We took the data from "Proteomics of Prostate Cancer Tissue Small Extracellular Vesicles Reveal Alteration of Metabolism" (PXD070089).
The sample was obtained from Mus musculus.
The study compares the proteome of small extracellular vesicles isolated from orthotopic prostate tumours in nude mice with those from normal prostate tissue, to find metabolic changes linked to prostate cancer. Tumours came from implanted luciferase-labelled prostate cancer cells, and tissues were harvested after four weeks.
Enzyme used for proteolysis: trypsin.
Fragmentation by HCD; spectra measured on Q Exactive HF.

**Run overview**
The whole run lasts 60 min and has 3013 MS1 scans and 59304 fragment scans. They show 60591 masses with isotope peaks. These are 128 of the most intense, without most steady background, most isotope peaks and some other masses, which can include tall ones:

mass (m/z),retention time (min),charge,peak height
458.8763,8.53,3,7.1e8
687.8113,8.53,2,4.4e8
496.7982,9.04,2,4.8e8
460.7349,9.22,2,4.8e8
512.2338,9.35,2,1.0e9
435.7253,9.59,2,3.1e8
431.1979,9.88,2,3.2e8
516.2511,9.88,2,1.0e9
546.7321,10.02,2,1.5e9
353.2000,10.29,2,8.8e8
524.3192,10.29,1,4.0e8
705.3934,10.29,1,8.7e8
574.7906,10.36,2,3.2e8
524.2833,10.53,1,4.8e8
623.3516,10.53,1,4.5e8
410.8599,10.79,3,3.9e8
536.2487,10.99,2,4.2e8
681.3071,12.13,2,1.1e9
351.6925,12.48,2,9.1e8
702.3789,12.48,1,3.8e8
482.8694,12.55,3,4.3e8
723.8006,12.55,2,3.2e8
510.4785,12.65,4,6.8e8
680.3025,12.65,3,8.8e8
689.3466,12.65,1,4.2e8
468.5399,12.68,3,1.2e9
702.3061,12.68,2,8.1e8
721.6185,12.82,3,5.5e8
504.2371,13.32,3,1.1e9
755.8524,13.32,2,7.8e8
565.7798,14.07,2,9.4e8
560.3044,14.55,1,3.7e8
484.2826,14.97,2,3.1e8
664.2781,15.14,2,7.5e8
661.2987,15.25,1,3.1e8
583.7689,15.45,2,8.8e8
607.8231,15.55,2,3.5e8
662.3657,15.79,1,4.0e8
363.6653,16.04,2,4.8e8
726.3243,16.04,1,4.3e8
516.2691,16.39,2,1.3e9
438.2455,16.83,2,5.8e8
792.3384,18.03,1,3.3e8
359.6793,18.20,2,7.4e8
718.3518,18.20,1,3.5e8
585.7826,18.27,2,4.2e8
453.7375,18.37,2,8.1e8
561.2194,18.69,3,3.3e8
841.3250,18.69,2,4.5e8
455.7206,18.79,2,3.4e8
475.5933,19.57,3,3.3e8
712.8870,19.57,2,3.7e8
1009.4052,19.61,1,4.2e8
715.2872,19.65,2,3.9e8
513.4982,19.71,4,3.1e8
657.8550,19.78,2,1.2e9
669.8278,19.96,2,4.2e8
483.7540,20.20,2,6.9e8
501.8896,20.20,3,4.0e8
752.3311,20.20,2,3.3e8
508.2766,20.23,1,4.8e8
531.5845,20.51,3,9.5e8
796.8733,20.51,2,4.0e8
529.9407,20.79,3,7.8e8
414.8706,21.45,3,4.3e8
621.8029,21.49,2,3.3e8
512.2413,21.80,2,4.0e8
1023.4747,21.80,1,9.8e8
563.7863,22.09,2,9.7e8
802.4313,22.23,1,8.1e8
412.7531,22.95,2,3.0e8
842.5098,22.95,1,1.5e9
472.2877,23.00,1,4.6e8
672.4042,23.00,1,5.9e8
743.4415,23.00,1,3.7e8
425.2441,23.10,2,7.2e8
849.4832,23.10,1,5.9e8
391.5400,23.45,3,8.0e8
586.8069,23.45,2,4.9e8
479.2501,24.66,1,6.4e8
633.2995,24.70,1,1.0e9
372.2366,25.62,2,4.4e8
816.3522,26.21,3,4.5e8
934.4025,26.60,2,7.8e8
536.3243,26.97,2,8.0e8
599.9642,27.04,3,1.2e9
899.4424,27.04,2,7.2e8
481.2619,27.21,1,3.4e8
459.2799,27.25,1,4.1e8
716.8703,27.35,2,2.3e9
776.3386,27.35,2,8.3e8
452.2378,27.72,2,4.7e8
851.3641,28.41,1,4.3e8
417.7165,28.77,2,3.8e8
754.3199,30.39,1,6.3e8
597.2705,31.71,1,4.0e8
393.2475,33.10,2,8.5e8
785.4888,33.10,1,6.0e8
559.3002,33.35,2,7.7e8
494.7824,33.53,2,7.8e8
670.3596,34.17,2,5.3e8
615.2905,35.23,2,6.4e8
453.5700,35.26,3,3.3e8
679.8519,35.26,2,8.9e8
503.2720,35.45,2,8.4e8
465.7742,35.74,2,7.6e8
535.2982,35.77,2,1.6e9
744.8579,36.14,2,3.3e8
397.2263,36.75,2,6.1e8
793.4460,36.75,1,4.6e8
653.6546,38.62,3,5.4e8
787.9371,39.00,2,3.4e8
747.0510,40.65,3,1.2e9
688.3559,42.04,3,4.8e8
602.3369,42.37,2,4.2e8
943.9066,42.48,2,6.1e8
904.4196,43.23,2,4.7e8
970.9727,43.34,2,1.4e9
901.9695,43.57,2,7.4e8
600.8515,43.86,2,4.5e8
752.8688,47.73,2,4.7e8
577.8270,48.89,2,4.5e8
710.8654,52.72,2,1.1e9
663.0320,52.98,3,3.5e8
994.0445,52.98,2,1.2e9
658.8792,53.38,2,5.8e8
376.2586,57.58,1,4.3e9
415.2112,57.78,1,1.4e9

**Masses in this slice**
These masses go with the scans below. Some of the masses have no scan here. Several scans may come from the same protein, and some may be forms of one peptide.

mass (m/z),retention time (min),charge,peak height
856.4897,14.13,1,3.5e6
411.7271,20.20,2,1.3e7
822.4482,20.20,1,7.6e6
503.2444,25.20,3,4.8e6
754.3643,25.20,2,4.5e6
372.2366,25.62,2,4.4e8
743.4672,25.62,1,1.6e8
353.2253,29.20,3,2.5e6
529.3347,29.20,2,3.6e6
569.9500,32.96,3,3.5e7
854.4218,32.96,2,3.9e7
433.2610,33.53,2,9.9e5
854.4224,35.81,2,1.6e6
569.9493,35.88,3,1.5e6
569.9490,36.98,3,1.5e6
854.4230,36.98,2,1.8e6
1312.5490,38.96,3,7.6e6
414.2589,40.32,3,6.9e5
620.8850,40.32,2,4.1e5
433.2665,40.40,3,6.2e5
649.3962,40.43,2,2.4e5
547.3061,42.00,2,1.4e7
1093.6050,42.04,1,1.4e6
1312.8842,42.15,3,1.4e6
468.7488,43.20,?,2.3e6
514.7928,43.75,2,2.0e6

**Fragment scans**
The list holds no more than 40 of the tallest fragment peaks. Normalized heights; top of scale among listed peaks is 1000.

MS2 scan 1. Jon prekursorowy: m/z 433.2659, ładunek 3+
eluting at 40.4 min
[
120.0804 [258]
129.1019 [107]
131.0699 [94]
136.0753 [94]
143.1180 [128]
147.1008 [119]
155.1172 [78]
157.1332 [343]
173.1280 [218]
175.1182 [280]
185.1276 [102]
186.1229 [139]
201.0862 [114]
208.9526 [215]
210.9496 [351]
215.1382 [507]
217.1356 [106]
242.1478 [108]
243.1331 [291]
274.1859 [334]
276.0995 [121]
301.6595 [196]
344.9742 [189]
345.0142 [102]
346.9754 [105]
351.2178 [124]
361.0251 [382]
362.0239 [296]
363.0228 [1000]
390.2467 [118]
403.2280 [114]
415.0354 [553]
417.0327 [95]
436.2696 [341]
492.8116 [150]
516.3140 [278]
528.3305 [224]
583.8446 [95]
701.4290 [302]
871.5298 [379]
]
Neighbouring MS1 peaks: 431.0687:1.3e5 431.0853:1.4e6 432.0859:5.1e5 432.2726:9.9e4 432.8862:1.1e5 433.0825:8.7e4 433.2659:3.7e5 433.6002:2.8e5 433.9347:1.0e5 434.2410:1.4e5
Proposed sequence: LEALGIK(cam)LEVR
Assignment confidence: highly likely
Protein: Mucin-2 (Fcgbpl1, E9PVG8)
Interpreted peaks:
* 215.1382 = a2
* 871.5298 = y7
* 436.2696 = y7(2+)
* 274.1859 = y2
* 701.4290 = y5
* 243.1331 = b2
* 175.1182 = y1
* 516.3140 = y4
* 528.3305 = y9(2+)
* 492.8116 = y8(2+)
* 351.2178 = y5(2+)
* 403.2280 = y3
* 242.1478 = internal-ALG
* 583.8446 = y10-H2O(2+)

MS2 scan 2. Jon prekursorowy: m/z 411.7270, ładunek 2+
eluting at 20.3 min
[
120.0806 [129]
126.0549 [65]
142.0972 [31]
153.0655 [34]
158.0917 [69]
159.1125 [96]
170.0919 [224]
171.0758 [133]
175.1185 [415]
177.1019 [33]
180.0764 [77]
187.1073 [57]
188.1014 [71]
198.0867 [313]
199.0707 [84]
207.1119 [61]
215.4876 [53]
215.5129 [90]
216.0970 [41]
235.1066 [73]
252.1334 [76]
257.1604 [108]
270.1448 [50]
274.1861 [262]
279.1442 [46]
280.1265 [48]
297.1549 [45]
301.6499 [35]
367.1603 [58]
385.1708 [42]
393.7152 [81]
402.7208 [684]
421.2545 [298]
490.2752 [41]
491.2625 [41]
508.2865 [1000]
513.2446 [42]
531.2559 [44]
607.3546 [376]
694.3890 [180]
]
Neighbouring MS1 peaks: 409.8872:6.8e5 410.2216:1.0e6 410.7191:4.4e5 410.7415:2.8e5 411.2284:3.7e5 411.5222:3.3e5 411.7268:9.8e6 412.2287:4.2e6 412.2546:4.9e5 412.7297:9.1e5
Proposed sequence: QSVSFVR
Assignment confidence: almost certain
Protein: Mucin-2 (Fcgbpl1, E9PVG8)
Interpreted peaks:
* 508.2865 = y4
* 402.7208 = precursor-H2O(2+)
* 175.1185 = y1
* 607.3546 = y5
* 198.0867 = b2-H2O
* 421.2545 = y3
* 274.1861 = y2
* 694.3890 = y6
* 120.0806 = Imm-F
* 257.1604 = y2-NH3
* 159.1125 = internal-SV-CO
* 199.0707 = b2-NH3
* 235.1066 = internal-SF
* 188.1014 = a2
* 158.0917 = y1-NH3
* 207.1119 = internal-SF-CO
* 187.1073 = internal-SV
* 297.1549 = b3-H2O
* 531.2559 = b5-H2O
* 385.1708 = b4-NH3
* 490.2752 = y4-H2O
* 491.2625 = y4-NH3
* 216.0970 = b2

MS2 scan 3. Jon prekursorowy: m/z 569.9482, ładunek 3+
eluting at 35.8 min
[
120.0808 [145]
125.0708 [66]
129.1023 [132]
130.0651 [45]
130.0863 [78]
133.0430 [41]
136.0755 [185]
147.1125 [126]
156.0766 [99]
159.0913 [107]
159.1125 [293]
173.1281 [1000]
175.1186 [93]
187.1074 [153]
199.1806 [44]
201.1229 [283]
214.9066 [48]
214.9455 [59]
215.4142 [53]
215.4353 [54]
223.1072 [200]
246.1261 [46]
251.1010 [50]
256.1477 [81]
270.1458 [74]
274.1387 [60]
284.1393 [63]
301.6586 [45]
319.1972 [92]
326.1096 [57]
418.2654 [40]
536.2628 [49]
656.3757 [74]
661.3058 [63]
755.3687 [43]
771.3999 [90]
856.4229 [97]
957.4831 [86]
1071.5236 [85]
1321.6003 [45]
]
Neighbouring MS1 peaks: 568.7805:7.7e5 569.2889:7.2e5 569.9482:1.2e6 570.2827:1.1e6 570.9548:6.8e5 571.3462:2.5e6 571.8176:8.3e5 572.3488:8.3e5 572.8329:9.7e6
Proposed sequence: SLSVSYNWDTHVTAK
Assignment confidence: almost certain
Protein: Mucin-2 (Fcgbpl1, E9PVG8)
Interpreted peaks:
* 173.1281 = a2
* 159.1125 = internal-SV-CO
* 201.1229 = b2
* 223.1072 = internal-SY-CO
* 136.0755 = Imm-Y
* 187.1074 = internal-SV
* 129.1023 = y1-H2O
* 147.1125 = y1
* 159.0913 = Imm-W
* 319.1972 = y3
* 771.3999 = y7
* 957.4831 = y8
* 1071.5236 = y9
* 130.0863 = y1-NH3
* 270.1458 = b3-H2O
* 656.3757 = y6
* 661.3058 = y11(2+)
* 274.1387 = internal-SVS
* 251.1010 = internal-SY
* 536.2628 = y9(2+)
* 1321.6003 = y11
* 418.2654 = y4

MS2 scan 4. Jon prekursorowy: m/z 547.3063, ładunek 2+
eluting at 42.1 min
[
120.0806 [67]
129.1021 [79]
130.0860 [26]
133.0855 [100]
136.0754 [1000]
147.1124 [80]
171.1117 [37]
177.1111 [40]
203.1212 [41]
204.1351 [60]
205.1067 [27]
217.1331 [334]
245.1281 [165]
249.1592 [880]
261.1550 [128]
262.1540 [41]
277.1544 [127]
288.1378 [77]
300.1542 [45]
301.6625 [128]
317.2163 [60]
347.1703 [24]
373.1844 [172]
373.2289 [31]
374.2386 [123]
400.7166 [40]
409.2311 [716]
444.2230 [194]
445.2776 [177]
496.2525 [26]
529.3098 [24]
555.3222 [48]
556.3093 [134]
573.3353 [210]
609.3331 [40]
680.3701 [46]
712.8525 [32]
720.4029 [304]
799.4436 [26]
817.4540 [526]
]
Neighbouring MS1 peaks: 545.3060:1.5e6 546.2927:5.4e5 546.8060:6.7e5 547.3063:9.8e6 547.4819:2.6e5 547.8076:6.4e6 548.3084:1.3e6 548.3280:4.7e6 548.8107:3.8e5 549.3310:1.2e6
Proposed sequence: YLPFQALGGK
Assignment confidence: almost certain
Protein: Mucin-2 (Fcgbpl1, E9PVG8)
Interpreted peaks:
* 136.0754 = Imm-Y
* 249.1592 = a2
* 409.2311 = y8(2+)
* 817.4540 = y8
* 217.1331 = internal-PF-CO
* 720.4029 = y7
* 573.3353 = y6
* 444.2230 = internal-PFQA
* 445.2776 = y5
* 373.1844 = internal-PFQ
* 245.1281 = internal-PF
* 556.3093 = y6-NH3
* 261.1550 = y3
* 277.1544 = b2
* 374.2386 = y4
* 147.1124 = y1
* 129.1021 = y1-H2O
* 120.0806 = Imm-F
* 204.1351 = y2
* 400.7166 = y8-NH3(2+)
* 171.1117 = internal-LG
* 130.0860 = y1-NH3
* 347.1703 = internal-FQA

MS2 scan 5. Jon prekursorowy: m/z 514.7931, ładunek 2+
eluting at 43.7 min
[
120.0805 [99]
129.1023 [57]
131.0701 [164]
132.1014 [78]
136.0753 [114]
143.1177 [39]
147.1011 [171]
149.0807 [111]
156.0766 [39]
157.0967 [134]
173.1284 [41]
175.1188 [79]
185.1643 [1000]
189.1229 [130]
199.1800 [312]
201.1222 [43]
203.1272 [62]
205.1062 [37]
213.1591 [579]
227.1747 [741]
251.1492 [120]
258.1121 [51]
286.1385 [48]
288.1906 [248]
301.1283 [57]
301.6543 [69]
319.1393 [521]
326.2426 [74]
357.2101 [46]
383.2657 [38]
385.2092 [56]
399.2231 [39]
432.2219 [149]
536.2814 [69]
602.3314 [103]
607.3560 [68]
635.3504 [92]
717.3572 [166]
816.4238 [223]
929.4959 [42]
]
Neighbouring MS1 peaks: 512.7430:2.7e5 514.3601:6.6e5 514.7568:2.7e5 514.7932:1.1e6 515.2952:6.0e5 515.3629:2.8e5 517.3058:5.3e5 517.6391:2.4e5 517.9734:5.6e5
Proposed sequence: VLVDGILHY
Assignment confidence: almost certain
Protein: Mucin-2 (Fcgbpl1, E9PVG8)
Interpreted peaks:
* 185.1643 = a2
* 227.1747 = internal-IL
* 213.1591 = b2
* 319.1393 = y2
* 199.1800 = internal-IL-CO
* 816.4238 = y7
* 717.3572 = y6
* 432.2219 = y3
* 251.1492 = internal-LH
* 136.0753 = Imm-Y
* 602.3314 = y5
* 301.1283 = y2-H2O
* 385.2092 = internal-LVDG
* 286.1385 = internal-DGI
* 929.4959 = y8
* 399.2231 = internal-DGIL

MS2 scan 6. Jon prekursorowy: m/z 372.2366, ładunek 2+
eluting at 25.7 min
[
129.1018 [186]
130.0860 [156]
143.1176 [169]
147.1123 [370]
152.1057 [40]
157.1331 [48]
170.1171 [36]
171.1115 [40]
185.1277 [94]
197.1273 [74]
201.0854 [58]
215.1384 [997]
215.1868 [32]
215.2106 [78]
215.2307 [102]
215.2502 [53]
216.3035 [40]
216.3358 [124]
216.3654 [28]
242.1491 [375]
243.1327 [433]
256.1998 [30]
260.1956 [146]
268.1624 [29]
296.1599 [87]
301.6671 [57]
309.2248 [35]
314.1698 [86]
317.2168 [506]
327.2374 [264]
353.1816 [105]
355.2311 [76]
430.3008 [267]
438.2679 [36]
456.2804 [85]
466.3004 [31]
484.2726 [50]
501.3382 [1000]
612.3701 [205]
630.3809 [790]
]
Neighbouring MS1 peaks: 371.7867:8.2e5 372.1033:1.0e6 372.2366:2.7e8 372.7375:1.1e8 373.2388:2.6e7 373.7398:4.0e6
Against scan 1, this peptide measures about 554.32 Da lighter. The peaks in common include that scan's b2. Moved by the same mass: that scan's y5 to 147.1123 (y1 here), y7 to 317.2168 (y3 here).
Proposed sequence: LEALGIK
Assignment confidence: almost certain
Protein: Mucin-2 (Fcgbpl1, E9PVG8)
Interpreted peaks:
* 501.3382 = y5
* 215.1384 = a2
* 630.3809 = y6
* 317.2168 = y3
* 243.1327 = b2
* 242.1491 = internal-ALG
* 147.1123 = y1
* 430.3008 = y4
* 612.3701 = y6-H2O
* 129.1018 = y1-H2O
* 143.1176 = internal-LG-CO
* 130.0860 = y1-NH3
* 260.1956 = y2
* 185.1277 = internal-AL
* 296.1599 = b3-H2O
* 314.1698 = b3
* 456.2804 = a5
* 355.2311 = internal-ALGI
* 201.0854 = internal-EA
* 484.2726 = b5
* 157.1331 = internal-AL-CO
* 171.1115 = internal-LG

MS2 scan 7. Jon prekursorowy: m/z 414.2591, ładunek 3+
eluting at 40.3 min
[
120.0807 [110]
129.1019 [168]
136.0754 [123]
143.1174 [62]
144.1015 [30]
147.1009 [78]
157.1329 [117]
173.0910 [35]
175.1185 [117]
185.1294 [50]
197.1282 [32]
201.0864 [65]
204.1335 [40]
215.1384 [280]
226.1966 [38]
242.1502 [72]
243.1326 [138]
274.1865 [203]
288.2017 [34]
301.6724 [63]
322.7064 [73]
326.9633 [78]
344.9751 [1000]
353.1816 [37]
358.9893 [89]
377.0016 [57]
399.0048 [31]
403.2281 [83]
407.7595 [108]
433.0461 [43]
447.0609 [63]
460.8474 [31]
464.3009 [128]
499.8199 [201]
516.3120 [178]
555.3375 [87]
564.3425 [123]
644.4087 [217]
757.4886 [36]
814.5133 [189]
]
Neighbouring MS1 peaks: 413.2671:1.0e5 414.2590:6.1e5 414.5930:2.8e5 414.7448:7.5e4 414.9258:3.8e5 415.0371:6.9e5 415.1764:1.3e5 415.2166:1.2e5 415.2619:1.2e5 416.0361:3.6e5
Compared with scan 1, this peptide measures about 57.02 Da lighter. The peaks in common include scan 1's b2, y1, y2, y3 and y4. Moved by the same mass, divided by the ion's charge: scan 1's y5 to 644.4087, y5(2+) to 322.7064, y7 to 814.5133, y7(2+) to 407.7595, y8(2+) to 464.3009.
Proposed sequence: LEALGIKLEVR
Assignment confidence: almost certain
Protein: Mucin-2 (Fcgbpl1, E9PVG8)
Interpreted peaks:
* 215.1384 = a2
* 644.4087 = y5
* 274.1865 = y2
* 499.8199 = y9(2+)
* 814.5133 = y7
* 516.3120 = y4
* 243.1326 = b2
* 464.3009 = y8(2+)
* 564.3425 = y10(2+)
* 157.1329 = internal-AL-CO
* 175.1185 = y1
* 407.7595 = y7(2+)
* 555.3375 = y10-H2O(2+)
* 403.2281 = y3
* 322.7064 = y5(2+)
* 242.1502 = internal-ALG
* 201.0864 = internal-EA
* 185.1294 = internal-AL
* 757.4886 = y6
* 173.0910 = internal-EA-CO

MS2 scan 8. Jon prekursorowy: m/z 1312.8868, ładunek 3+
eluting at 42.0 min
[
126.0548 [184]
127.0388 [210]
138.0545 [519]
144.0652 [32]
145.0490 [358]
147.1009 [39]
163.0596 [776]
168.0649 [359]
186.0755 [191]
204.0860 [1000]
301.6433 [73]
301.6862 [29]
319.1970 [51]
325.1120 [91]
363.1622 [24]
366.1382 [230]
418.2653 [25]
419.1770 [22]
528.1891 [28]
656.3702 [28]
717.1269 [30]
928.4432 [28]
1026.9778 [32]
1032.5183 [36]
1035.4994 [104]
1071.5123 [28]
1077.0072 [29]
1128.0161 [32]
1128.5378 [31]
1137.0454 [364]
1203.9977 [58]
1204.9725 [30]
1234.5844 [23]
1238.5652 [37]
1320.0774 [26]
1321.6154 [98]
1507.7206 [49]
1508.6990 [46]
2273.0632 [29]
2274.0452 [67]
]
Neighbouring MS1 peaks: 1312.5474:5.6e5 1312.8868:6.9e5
Proposed sequence: TN(HexNAc2Hex9)FSLSVSYNWDTHVTAK picked at isotope +2
Assignment confidence: highly likely
Protein: Mucin-2 (Fcgbpl1, E9PVG8)
Interpreted peaks:
* 204.0860 = HexNAc oxonium
* 138.0545 = HexNAc fragment oxonium
* 1137.0454 = Y1(2+)
* 168.0649 = HexNAc-2H2O oxonium
* 366.1382 = HexHexNAc oxonium
* 186.0755 = HexNAc-H2O oxonium
* 1035.4994 = Y0(2+)
* 1321.6154 = y11
* 319.1970 = y3
* 1507.7206 = y13
* 1238.5652 = Y2(2+)
* 144.0652 = HexNAc fragment oxonium
* 2273.0632 = Y1
* 656.3702 = y6
* 528.1891 = Hex2HexNAc oxonium
* 1071.5123 = y9
* 418.2653 = y4
* 363.1622 = b3
* 1234.5844 = y10

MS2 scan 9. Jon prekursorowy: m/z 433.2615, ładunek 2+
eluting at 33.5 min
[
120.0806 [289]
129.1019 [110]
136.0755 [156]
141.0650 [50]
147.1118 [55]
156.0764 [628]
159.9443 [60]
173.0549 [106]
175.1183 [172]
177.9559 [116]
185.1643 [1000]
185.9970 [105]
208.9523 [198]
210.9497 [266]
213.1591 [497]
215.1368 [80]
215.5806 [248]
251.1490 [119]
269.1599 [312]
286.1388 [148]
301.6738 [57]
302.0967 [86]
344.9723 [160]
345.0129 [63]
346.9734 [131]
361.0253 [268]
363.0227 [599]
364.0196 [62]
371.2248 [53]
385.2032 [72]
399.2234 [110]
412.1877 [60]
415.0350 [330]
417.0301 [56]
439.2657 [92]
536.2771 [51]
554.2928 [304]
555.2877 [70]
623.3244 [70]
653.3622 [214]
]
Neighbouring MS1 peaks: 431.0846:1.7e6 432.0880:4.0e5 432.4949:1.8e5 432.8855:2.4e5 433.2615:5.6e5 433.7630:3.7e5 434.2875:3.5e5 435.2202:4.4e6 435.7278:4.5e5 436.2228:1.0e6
Relative to scan 5, the neutral mass is about 163.06 Da lighter. The peaks in common include scan 5's b2. Shifted by that mass: scan 5's y2 to 156.0764 (y1 here), y3 to 269.1599 (y2 here), y5 to 439.2657 (y4 here), y6 to 554.2928 (y5 here), y7 to 653.3622 (y6 here).
Proposed sequence: VLVDGILH
Assignment confidence: almost certain
Protein: Mucin-2 (Fcgbpl1, E9PVG8)
Interpreted peaks:
* 185.1643 = a2
* 156.0764 = y1
* 213.1591 = b2
* 269.1599 = y2
* 554.2928 = y5
* 653.3622 = y6
* 286.1388 = internal-DGI
* 251.1490 = y2-H2O
* 399.2234 = internal-DGIL
* 173.0549 = internal-DG
* 439.2657 = y4
* 536.2771 = y5-H2O

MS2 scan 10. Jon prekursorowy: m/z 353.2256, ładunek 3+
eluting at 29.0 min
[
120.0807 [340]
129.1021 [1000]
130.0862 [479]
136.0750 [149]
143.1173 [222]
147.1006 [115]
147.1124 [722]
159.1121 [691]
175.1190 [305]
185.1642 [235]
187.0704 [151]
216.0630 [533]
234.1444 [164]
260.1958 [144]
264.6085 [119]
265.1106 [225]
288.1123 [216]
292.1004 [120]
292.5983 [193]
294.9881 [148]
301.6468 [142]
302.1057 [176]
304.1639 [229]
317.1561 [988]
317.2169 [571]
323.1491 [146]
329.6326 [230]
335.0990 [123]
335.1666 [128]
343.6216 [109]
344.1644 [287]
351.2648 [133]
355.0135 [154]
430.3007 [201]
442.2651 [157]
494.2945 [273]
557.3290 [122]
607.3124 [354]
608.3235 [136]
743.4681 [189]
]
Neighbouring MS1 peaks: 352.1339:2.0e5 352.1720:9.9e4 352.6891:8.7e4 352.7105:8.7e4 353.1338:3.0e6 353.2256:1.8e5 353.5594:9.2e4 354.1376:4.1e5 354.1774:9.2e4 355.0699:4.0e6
Relative to scan 6, this peptide measures about 314.20 Da heavier. The peaks in common include that scan's y1, y2, y3 and y4. Shifted by that mass: that scan's b2 to 557.3290 (b5 here).
Proposed sequence: SVKLEALGIK
Assignment confidence: almost certain
Protein: Mucin-2 (Fcgbpl1, E9PVG8)
Interpreted peaks:
* 129.1021 = y1-H2O
* 147.1124 = y1
* 159.1121 = y3(2+)
* 317.2169 = y3
* 130.0862 = y1-NH3
* 430.3007 = y4
* 743.4681 = y7
* 442.2651 = internal-KLEA
* 260.1958 = y2
* 557.3290 = b5

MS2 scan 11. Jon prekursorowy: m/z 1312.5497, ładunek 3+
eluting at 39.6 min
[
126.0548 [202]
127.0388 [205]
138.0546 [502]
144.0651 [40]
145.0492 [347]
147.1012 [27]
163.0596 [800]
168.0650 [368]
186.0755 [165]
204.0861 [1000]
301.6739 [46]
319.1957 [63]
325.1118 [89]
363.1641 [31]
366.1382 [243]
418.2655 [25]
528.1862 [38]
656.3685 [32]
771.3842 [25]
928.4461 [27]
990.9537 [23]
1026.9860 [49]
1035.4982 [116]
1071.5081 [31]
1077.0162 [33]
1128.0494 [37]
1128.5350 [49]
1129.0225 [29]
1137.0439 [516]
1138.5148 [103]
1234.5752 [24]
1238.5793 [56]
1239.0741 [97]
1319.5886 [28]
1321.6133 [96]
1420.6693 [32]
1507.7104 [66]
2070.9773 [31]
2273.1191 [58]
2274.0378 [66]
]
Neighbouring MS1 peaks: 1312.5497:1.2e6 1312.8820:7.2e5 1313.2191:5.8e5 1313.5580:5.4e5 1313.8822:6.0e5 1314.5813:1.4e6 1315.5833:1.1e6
Proposed sequence: TN(HexNAc2Hex9)FSLSVSYNWDTHVTAK picked at isotope +1
Assignment confidence: highly likely
Protein: Mucin-2 (Fcgbpl1, E9PVG8)
Interpreted peaks:
* 204.0861 = HexNAc oxonium
* 1137.0439 = Y1(2+)
* 138.0546 = HexNAc fragment oxonium
* 168.0650 = HexNAc-2H2O oxonium
* 366.1382 = HexHexNAc oxonium
* 186.0755 = HexNAc-H2O oxonium
* 1035.4982 = Y0(2+)
* 1239.0741 = Y2(2+) isotope
* 1321.6133 = y11
* 1507.7104 = y13
* 319.1957 = y3
* 1238.5793 = Y2(2+)
* 144.0651 = HexNAc fragment oxonium
* 528.1862 = Hex2HexNAc oxonium
* 656.3685 = y6
* 1420.6693 = y12
* 1071.5081 = y9
* 363.1641 = b3
* 1319.5886 = Y3(2+)
* 418.2655 = y4
* 771.3842 = y7
* 1234.5752 = y10

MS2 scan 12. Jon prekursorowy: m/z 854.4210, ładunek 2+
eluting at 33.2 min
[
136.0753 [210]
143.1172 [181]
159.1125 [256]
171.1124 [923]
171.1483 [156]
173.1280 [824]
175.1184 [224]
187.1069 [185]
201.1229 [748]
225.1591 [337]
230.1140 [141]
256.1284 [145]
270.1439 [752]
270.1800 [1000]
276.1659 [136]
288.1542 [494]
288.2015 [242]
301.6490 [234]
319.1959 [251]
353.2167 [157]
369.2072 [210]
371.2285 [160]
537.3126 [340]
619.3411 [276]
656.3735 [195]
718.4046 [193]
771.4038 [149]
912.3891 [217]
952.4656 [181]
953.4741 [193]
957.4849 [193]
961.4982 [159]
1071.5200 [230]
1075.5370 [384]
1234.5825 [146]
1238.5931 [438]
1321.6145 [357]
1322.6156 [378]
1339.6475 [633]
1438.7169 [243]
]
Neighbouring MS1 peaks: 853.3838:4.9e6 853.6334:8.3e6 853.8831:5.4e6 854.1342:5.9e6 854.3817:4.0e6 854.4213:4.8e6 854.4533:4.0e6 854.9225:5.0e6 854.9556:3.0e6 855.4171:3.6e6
The same neutral mass as scan 3, in a different charge state, but 3 min earlier. Recurring here: that scan's b2, y3, y6, y7, y8, y9 and y11.
Proposed sequence: SLSVSYNWDTHVTAK
Assignment confidence: almost certain
Protein: Mucin-2 (Fcgbpl1, E9PVG8)
Interpreted peaks:
* 173.1280 = a2
* 270.1439 = b3-H2O
* 201.1229 = b2
* 288.1542 = b3
* 1322.6156 = y11 isotope
* 1321.6145 = y11
* 537.3126 = y5-H2O
* 319.1959 = y3
* 1071.5200 = y9
* 136.0753 = Imm-Y
* 369.2072 = b4-H2O
* 656.3735 = y6
* 957.4849 = y8
* 771.4038 = y7
* 1234.5825 = y10

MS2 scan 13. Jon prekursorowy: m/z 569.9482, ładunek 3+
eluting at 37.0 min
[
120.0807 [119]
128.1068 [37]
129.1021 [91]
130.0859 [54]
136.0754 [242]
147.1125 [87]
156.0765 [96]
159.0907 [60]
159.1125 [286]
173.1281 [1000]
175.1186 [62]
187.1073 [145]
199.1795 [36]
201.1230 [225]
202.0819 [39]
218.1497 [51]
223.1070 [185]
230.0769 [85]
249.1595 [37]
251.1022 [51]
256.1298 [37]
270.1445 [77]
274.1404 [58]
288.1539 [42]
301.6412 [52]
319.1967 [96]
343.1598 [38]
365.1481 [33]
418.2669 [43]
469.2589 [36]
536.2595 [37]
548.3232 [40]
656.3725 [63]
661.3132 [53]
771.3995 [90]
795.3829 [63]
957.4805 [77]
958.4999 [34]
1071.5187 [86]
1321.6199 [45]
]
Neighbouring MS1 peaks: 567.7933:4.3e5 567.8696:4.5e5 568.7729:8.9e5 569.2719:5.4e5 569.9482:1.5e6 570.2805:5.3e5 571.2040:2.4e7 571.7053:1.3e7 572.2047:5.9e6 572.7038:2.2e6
The same precursor as scan 3. Shared peaks include scan 3's y4, y6, y7, y8, y9, y9(2+), y11 and y11(2+).
Proposed sequence: SLSVSYNWDTHVTAK
Assignment confidence: almost certain
Protein: Mucin-2 (Fcgbpl1, E9PVG8)
Interpreted peaks:
* 173.1281 = a2
* 159.1125 = internal-SV-CO
* 136.0754 = Imm-Y
* 201.1230 = b2
* 223.1070 = internal-SY-CO
* 187.1073 = internal-SV
* 319.1967 = y3
* 129.1021 = y1-H2O
* 771.3995 = y7
* 147.1125 = y1
* 1071.5187 = y9
* 270.1445 = b3-H2O
* 957.4805 = y8
* 656.3725 = y6
* 159.0907 = Imm-W
* 274.1404 = internal-SVS
* 130.0859 = y1-NH3
* 661.3132 = y11(2+)
* 251.1022 = internal-SY
* 218.1497 = y2
* 1321.6199 = y11
* 418.2669 = y4
* 288.1539 = b3
* 256.1298 = internal-SVS-H2O
* 536.2595 = y9(2+)
* 365.1481 = internal-SYN

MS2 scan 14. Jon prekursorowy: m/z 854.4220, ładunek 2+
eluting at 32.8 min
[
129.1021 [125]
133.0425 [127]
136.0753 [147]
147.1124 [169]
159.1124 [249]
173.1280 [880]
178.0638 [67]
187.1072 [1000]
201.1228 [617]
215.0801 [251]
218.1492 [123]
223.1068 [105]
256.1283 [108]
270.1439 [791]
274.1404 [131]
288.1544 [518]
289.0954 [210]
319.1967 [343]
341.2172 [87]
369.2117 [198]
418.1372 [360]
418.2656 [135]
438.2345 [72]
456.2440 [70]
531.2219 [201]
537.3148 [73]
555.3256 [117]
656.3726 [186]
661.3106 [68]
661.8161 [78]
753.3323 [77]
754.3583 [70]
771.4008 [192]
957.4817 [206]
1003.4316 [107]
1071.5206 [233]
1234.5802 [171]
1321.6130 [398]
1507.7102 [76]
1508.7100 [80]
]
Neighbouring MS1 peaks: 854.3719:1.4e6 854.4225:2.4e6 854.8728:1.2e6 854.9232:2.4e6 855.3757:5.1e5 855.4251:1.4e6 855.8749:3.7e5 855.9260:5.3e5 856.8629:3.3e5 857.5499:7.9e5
The same precursor as scan 12 and at about the same time. The peaks in common include scan 12's b3, y3, y6, y7, y8, y9, y10 and y11.
Proposed sequence: SLSVSYNWDTHVTAK
Assignment confidence: almost certain
Protein: Mucin-2 (Fcgbpl1, E9PVG8)
Interpreted peaks:
* 187.1072 = internal-SV
* 173.1280 = a2
* 270.1439 = b3-H2O
* 201.1228 = b2
* 288.1544 = b3
* 1321.6130 = y11
* 319.1967 = y3
* 159.1124 = internal-SV-CO
* 1071.5206 = y9
* 957.4817 = y8
* 369.2117 = b4-H2O
* 771.4008 = y7
* 656.3726 = y6
* 1234.5802 = y10
* 147.1124 = y1
* 136.0753 = Imm-Y
* 418.2656 = y4
* 274.1404 = internal-SVS
* 129.1021 = y1-H2O
* 218.1492 = y2
* 555.3256 = y5
* 256.1283 = internal-SVS-H2O
* 1508.7100 = y13 isotope
* 661.8161 = y11(2+) isotope
* 1507.7102 = y13
* 537.3148 = y5-H2O
* 754.3583 = y13(2+)
* 456.2440 = b5-H2O
* 661.3106 = y11(2+)

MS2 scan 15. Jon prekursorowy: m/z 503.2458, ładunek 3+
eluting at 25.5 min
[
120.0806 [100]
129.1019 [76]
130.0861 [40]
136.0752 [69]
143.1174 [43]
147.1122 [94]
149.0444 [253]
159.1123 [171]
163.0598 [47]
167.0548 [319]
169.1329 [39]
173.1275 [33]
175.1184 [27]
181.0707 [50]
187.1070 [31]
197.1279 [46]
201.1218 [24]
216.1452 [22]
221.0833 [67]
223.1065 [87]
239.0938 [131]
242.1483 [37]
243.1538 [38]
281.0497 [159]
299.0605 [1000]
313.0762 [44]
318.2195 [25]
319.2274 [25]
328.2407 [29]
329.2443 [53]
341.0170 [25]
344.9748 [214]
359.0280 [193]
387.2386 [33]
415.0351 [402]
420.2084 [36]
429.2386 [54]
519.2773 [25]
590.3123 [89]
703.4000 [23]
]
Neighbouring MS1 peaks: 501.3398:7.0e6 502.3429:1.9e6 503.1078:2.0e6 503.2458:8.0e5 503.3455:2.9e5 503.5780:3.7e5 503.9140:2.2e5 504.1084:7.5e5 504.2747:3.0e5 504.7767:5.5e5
Proposed sequence: SVSYNWDTHVTAK
Assignment confidence: less likely
Protein: Mucin-2 (Fcgbpl1, E9PVG8), if the peptide is right
Interpreted peaks:
* 159.1123 = a2
* 147.1122 = y1
* 129.1019 = y1-H2O
* 136.0752 = Imm-Y
* 130.0861 = y1-NH3
* 187.1070 = b2
* 201.1218 = y2-NH3

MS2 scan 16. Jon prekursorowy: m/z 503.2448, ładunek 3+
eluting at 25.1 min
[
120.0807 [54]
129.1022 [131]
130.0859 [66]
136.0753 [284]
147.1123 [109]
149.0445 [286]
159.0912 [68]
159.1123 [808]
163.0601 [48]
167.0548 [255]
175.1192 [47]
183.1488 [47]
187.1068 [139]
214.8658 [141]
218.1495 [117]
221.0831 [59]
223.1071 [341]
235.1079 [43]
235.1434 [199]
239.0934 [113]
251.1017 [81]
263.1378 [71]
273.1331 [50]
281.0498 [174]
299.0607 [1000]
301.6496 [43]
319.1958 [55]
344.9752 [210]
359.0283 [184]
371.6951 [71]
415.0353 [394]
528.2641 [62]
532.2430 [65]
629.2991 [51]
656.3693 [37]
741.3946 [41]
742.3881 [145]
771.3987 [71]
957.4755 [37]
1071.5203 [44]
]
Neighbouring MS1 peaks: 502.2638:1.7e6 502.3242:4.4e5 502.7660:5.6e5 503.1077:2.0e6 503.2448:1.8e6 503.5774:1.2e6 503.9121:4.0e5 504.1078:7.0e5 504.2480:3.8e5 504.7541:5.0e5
Relative to scan 3, the neutral mass is about 200.11 Da lighter. The peaks in common include scan 3's y1, y3, y6, y7, y8 and y9. Moved by the same mass: that scan's y4 to 218.1495 (y2 here).
Proposed sequence: SVSYNWDTHVTAK
Assignment confidence: almost certain
Protein: Mucin-2 (Fcgbpl1, E9PVG8)
Interpreted peaks:
* 159.1123 = a2
* 136.0753 = Imm-Y
* 187.1068 = b2
* 129.1022 = y1-H2O
* 218.1495 = y2
* 147.1123 = y1
* 771.3987 = y7
* 159.0912 = Imm-W
* 130.0859 = y1-NH3
* 319.1958 = y3
* 1071.5203 = y9
* 656.3693 = y6
* 957.4755 = y8

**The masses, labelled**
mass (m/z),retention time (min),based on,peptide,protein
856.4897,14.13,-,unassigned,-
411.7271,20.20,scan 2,QSVSFVR,Fcgbpl1
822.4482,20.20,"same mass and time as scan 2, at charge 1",QSVSFVR,Fcgbpl1
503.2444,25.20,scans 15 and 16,SVSYNWDTHVTAK,Fcgbpl1
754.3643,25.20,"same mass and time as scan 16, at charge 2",SVSYNWDTHVTAK,Fcgbpl1
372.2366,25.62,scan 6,LEALGIK,Fcgbpl1
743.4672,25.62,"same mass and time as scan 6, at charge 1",LEALGIK,Fcgbpl1
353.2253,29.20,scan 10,SVKLEALGIK,Fcgbpl1
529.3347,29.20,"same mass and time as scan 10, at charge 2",SVKLEALGIK,Fcgbpl1
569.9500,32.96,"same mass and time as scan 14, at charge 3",SLSVSYNWDTHVTAK,Fcgbpl1
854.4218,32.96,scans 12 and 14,SLSVSYNWDTHVTAK,Fcgbpl1
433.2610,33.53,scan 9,VLVDGILH,Fcgbpl1
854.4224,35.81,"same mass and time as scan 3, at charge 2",SLSVSYNWDTHVTAK,Fcgbpl1
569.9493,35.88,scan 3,SLSVSYNWDTHVTAK,Fcgbpl1
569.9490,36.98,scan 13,SLSVSYNWDTHVTAK,Fcgbpl1
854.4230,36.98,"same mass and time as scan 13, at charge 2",SLSVSYNWDTHVTAK,Fcgbpl1
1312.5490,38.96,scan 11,TN(HexNAc2Hex9)FSLSVSYNWDTHVTAK picked at isotope +1,Fcgbpl1
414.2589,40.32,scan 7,LEALGIKLEVR,Fcgbpl1
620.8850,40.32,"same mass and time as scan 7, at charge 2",LEALGIKLEVR,Fcgbpl1
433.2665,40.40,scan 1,LEALGIK(cam)LEVR,Fcgbpl1
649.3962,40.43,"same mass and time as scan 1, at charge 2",LEALGIK(cam)LEVR,Fcgbpl1
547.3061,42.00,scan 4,YLPFQALGGK,Fcgbpl1
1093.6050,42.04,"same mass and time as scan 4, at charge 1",YLPFQALGGK,Fcgbpl1
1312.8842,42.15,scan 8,TN(HexNAc2Hex9)FSLSVSYNWDTHVTAK picked at isotope +2,Fcgbpl1
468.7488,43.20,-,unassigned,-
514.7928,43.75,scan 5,VLVDGILHY,Fcgbpl1

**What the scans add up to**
- Scans 1, 2, 3, 4, 5, 6, 7, 8, 9, 10, 11, 12, 13, 14 and 16: 10 peptides of Mucin-2 (Fcgbpl1, E9PVG8). These scans cover residues 499-519, 526-543 and 557-574 of its 2581 residues. Scan 15 may belong here too.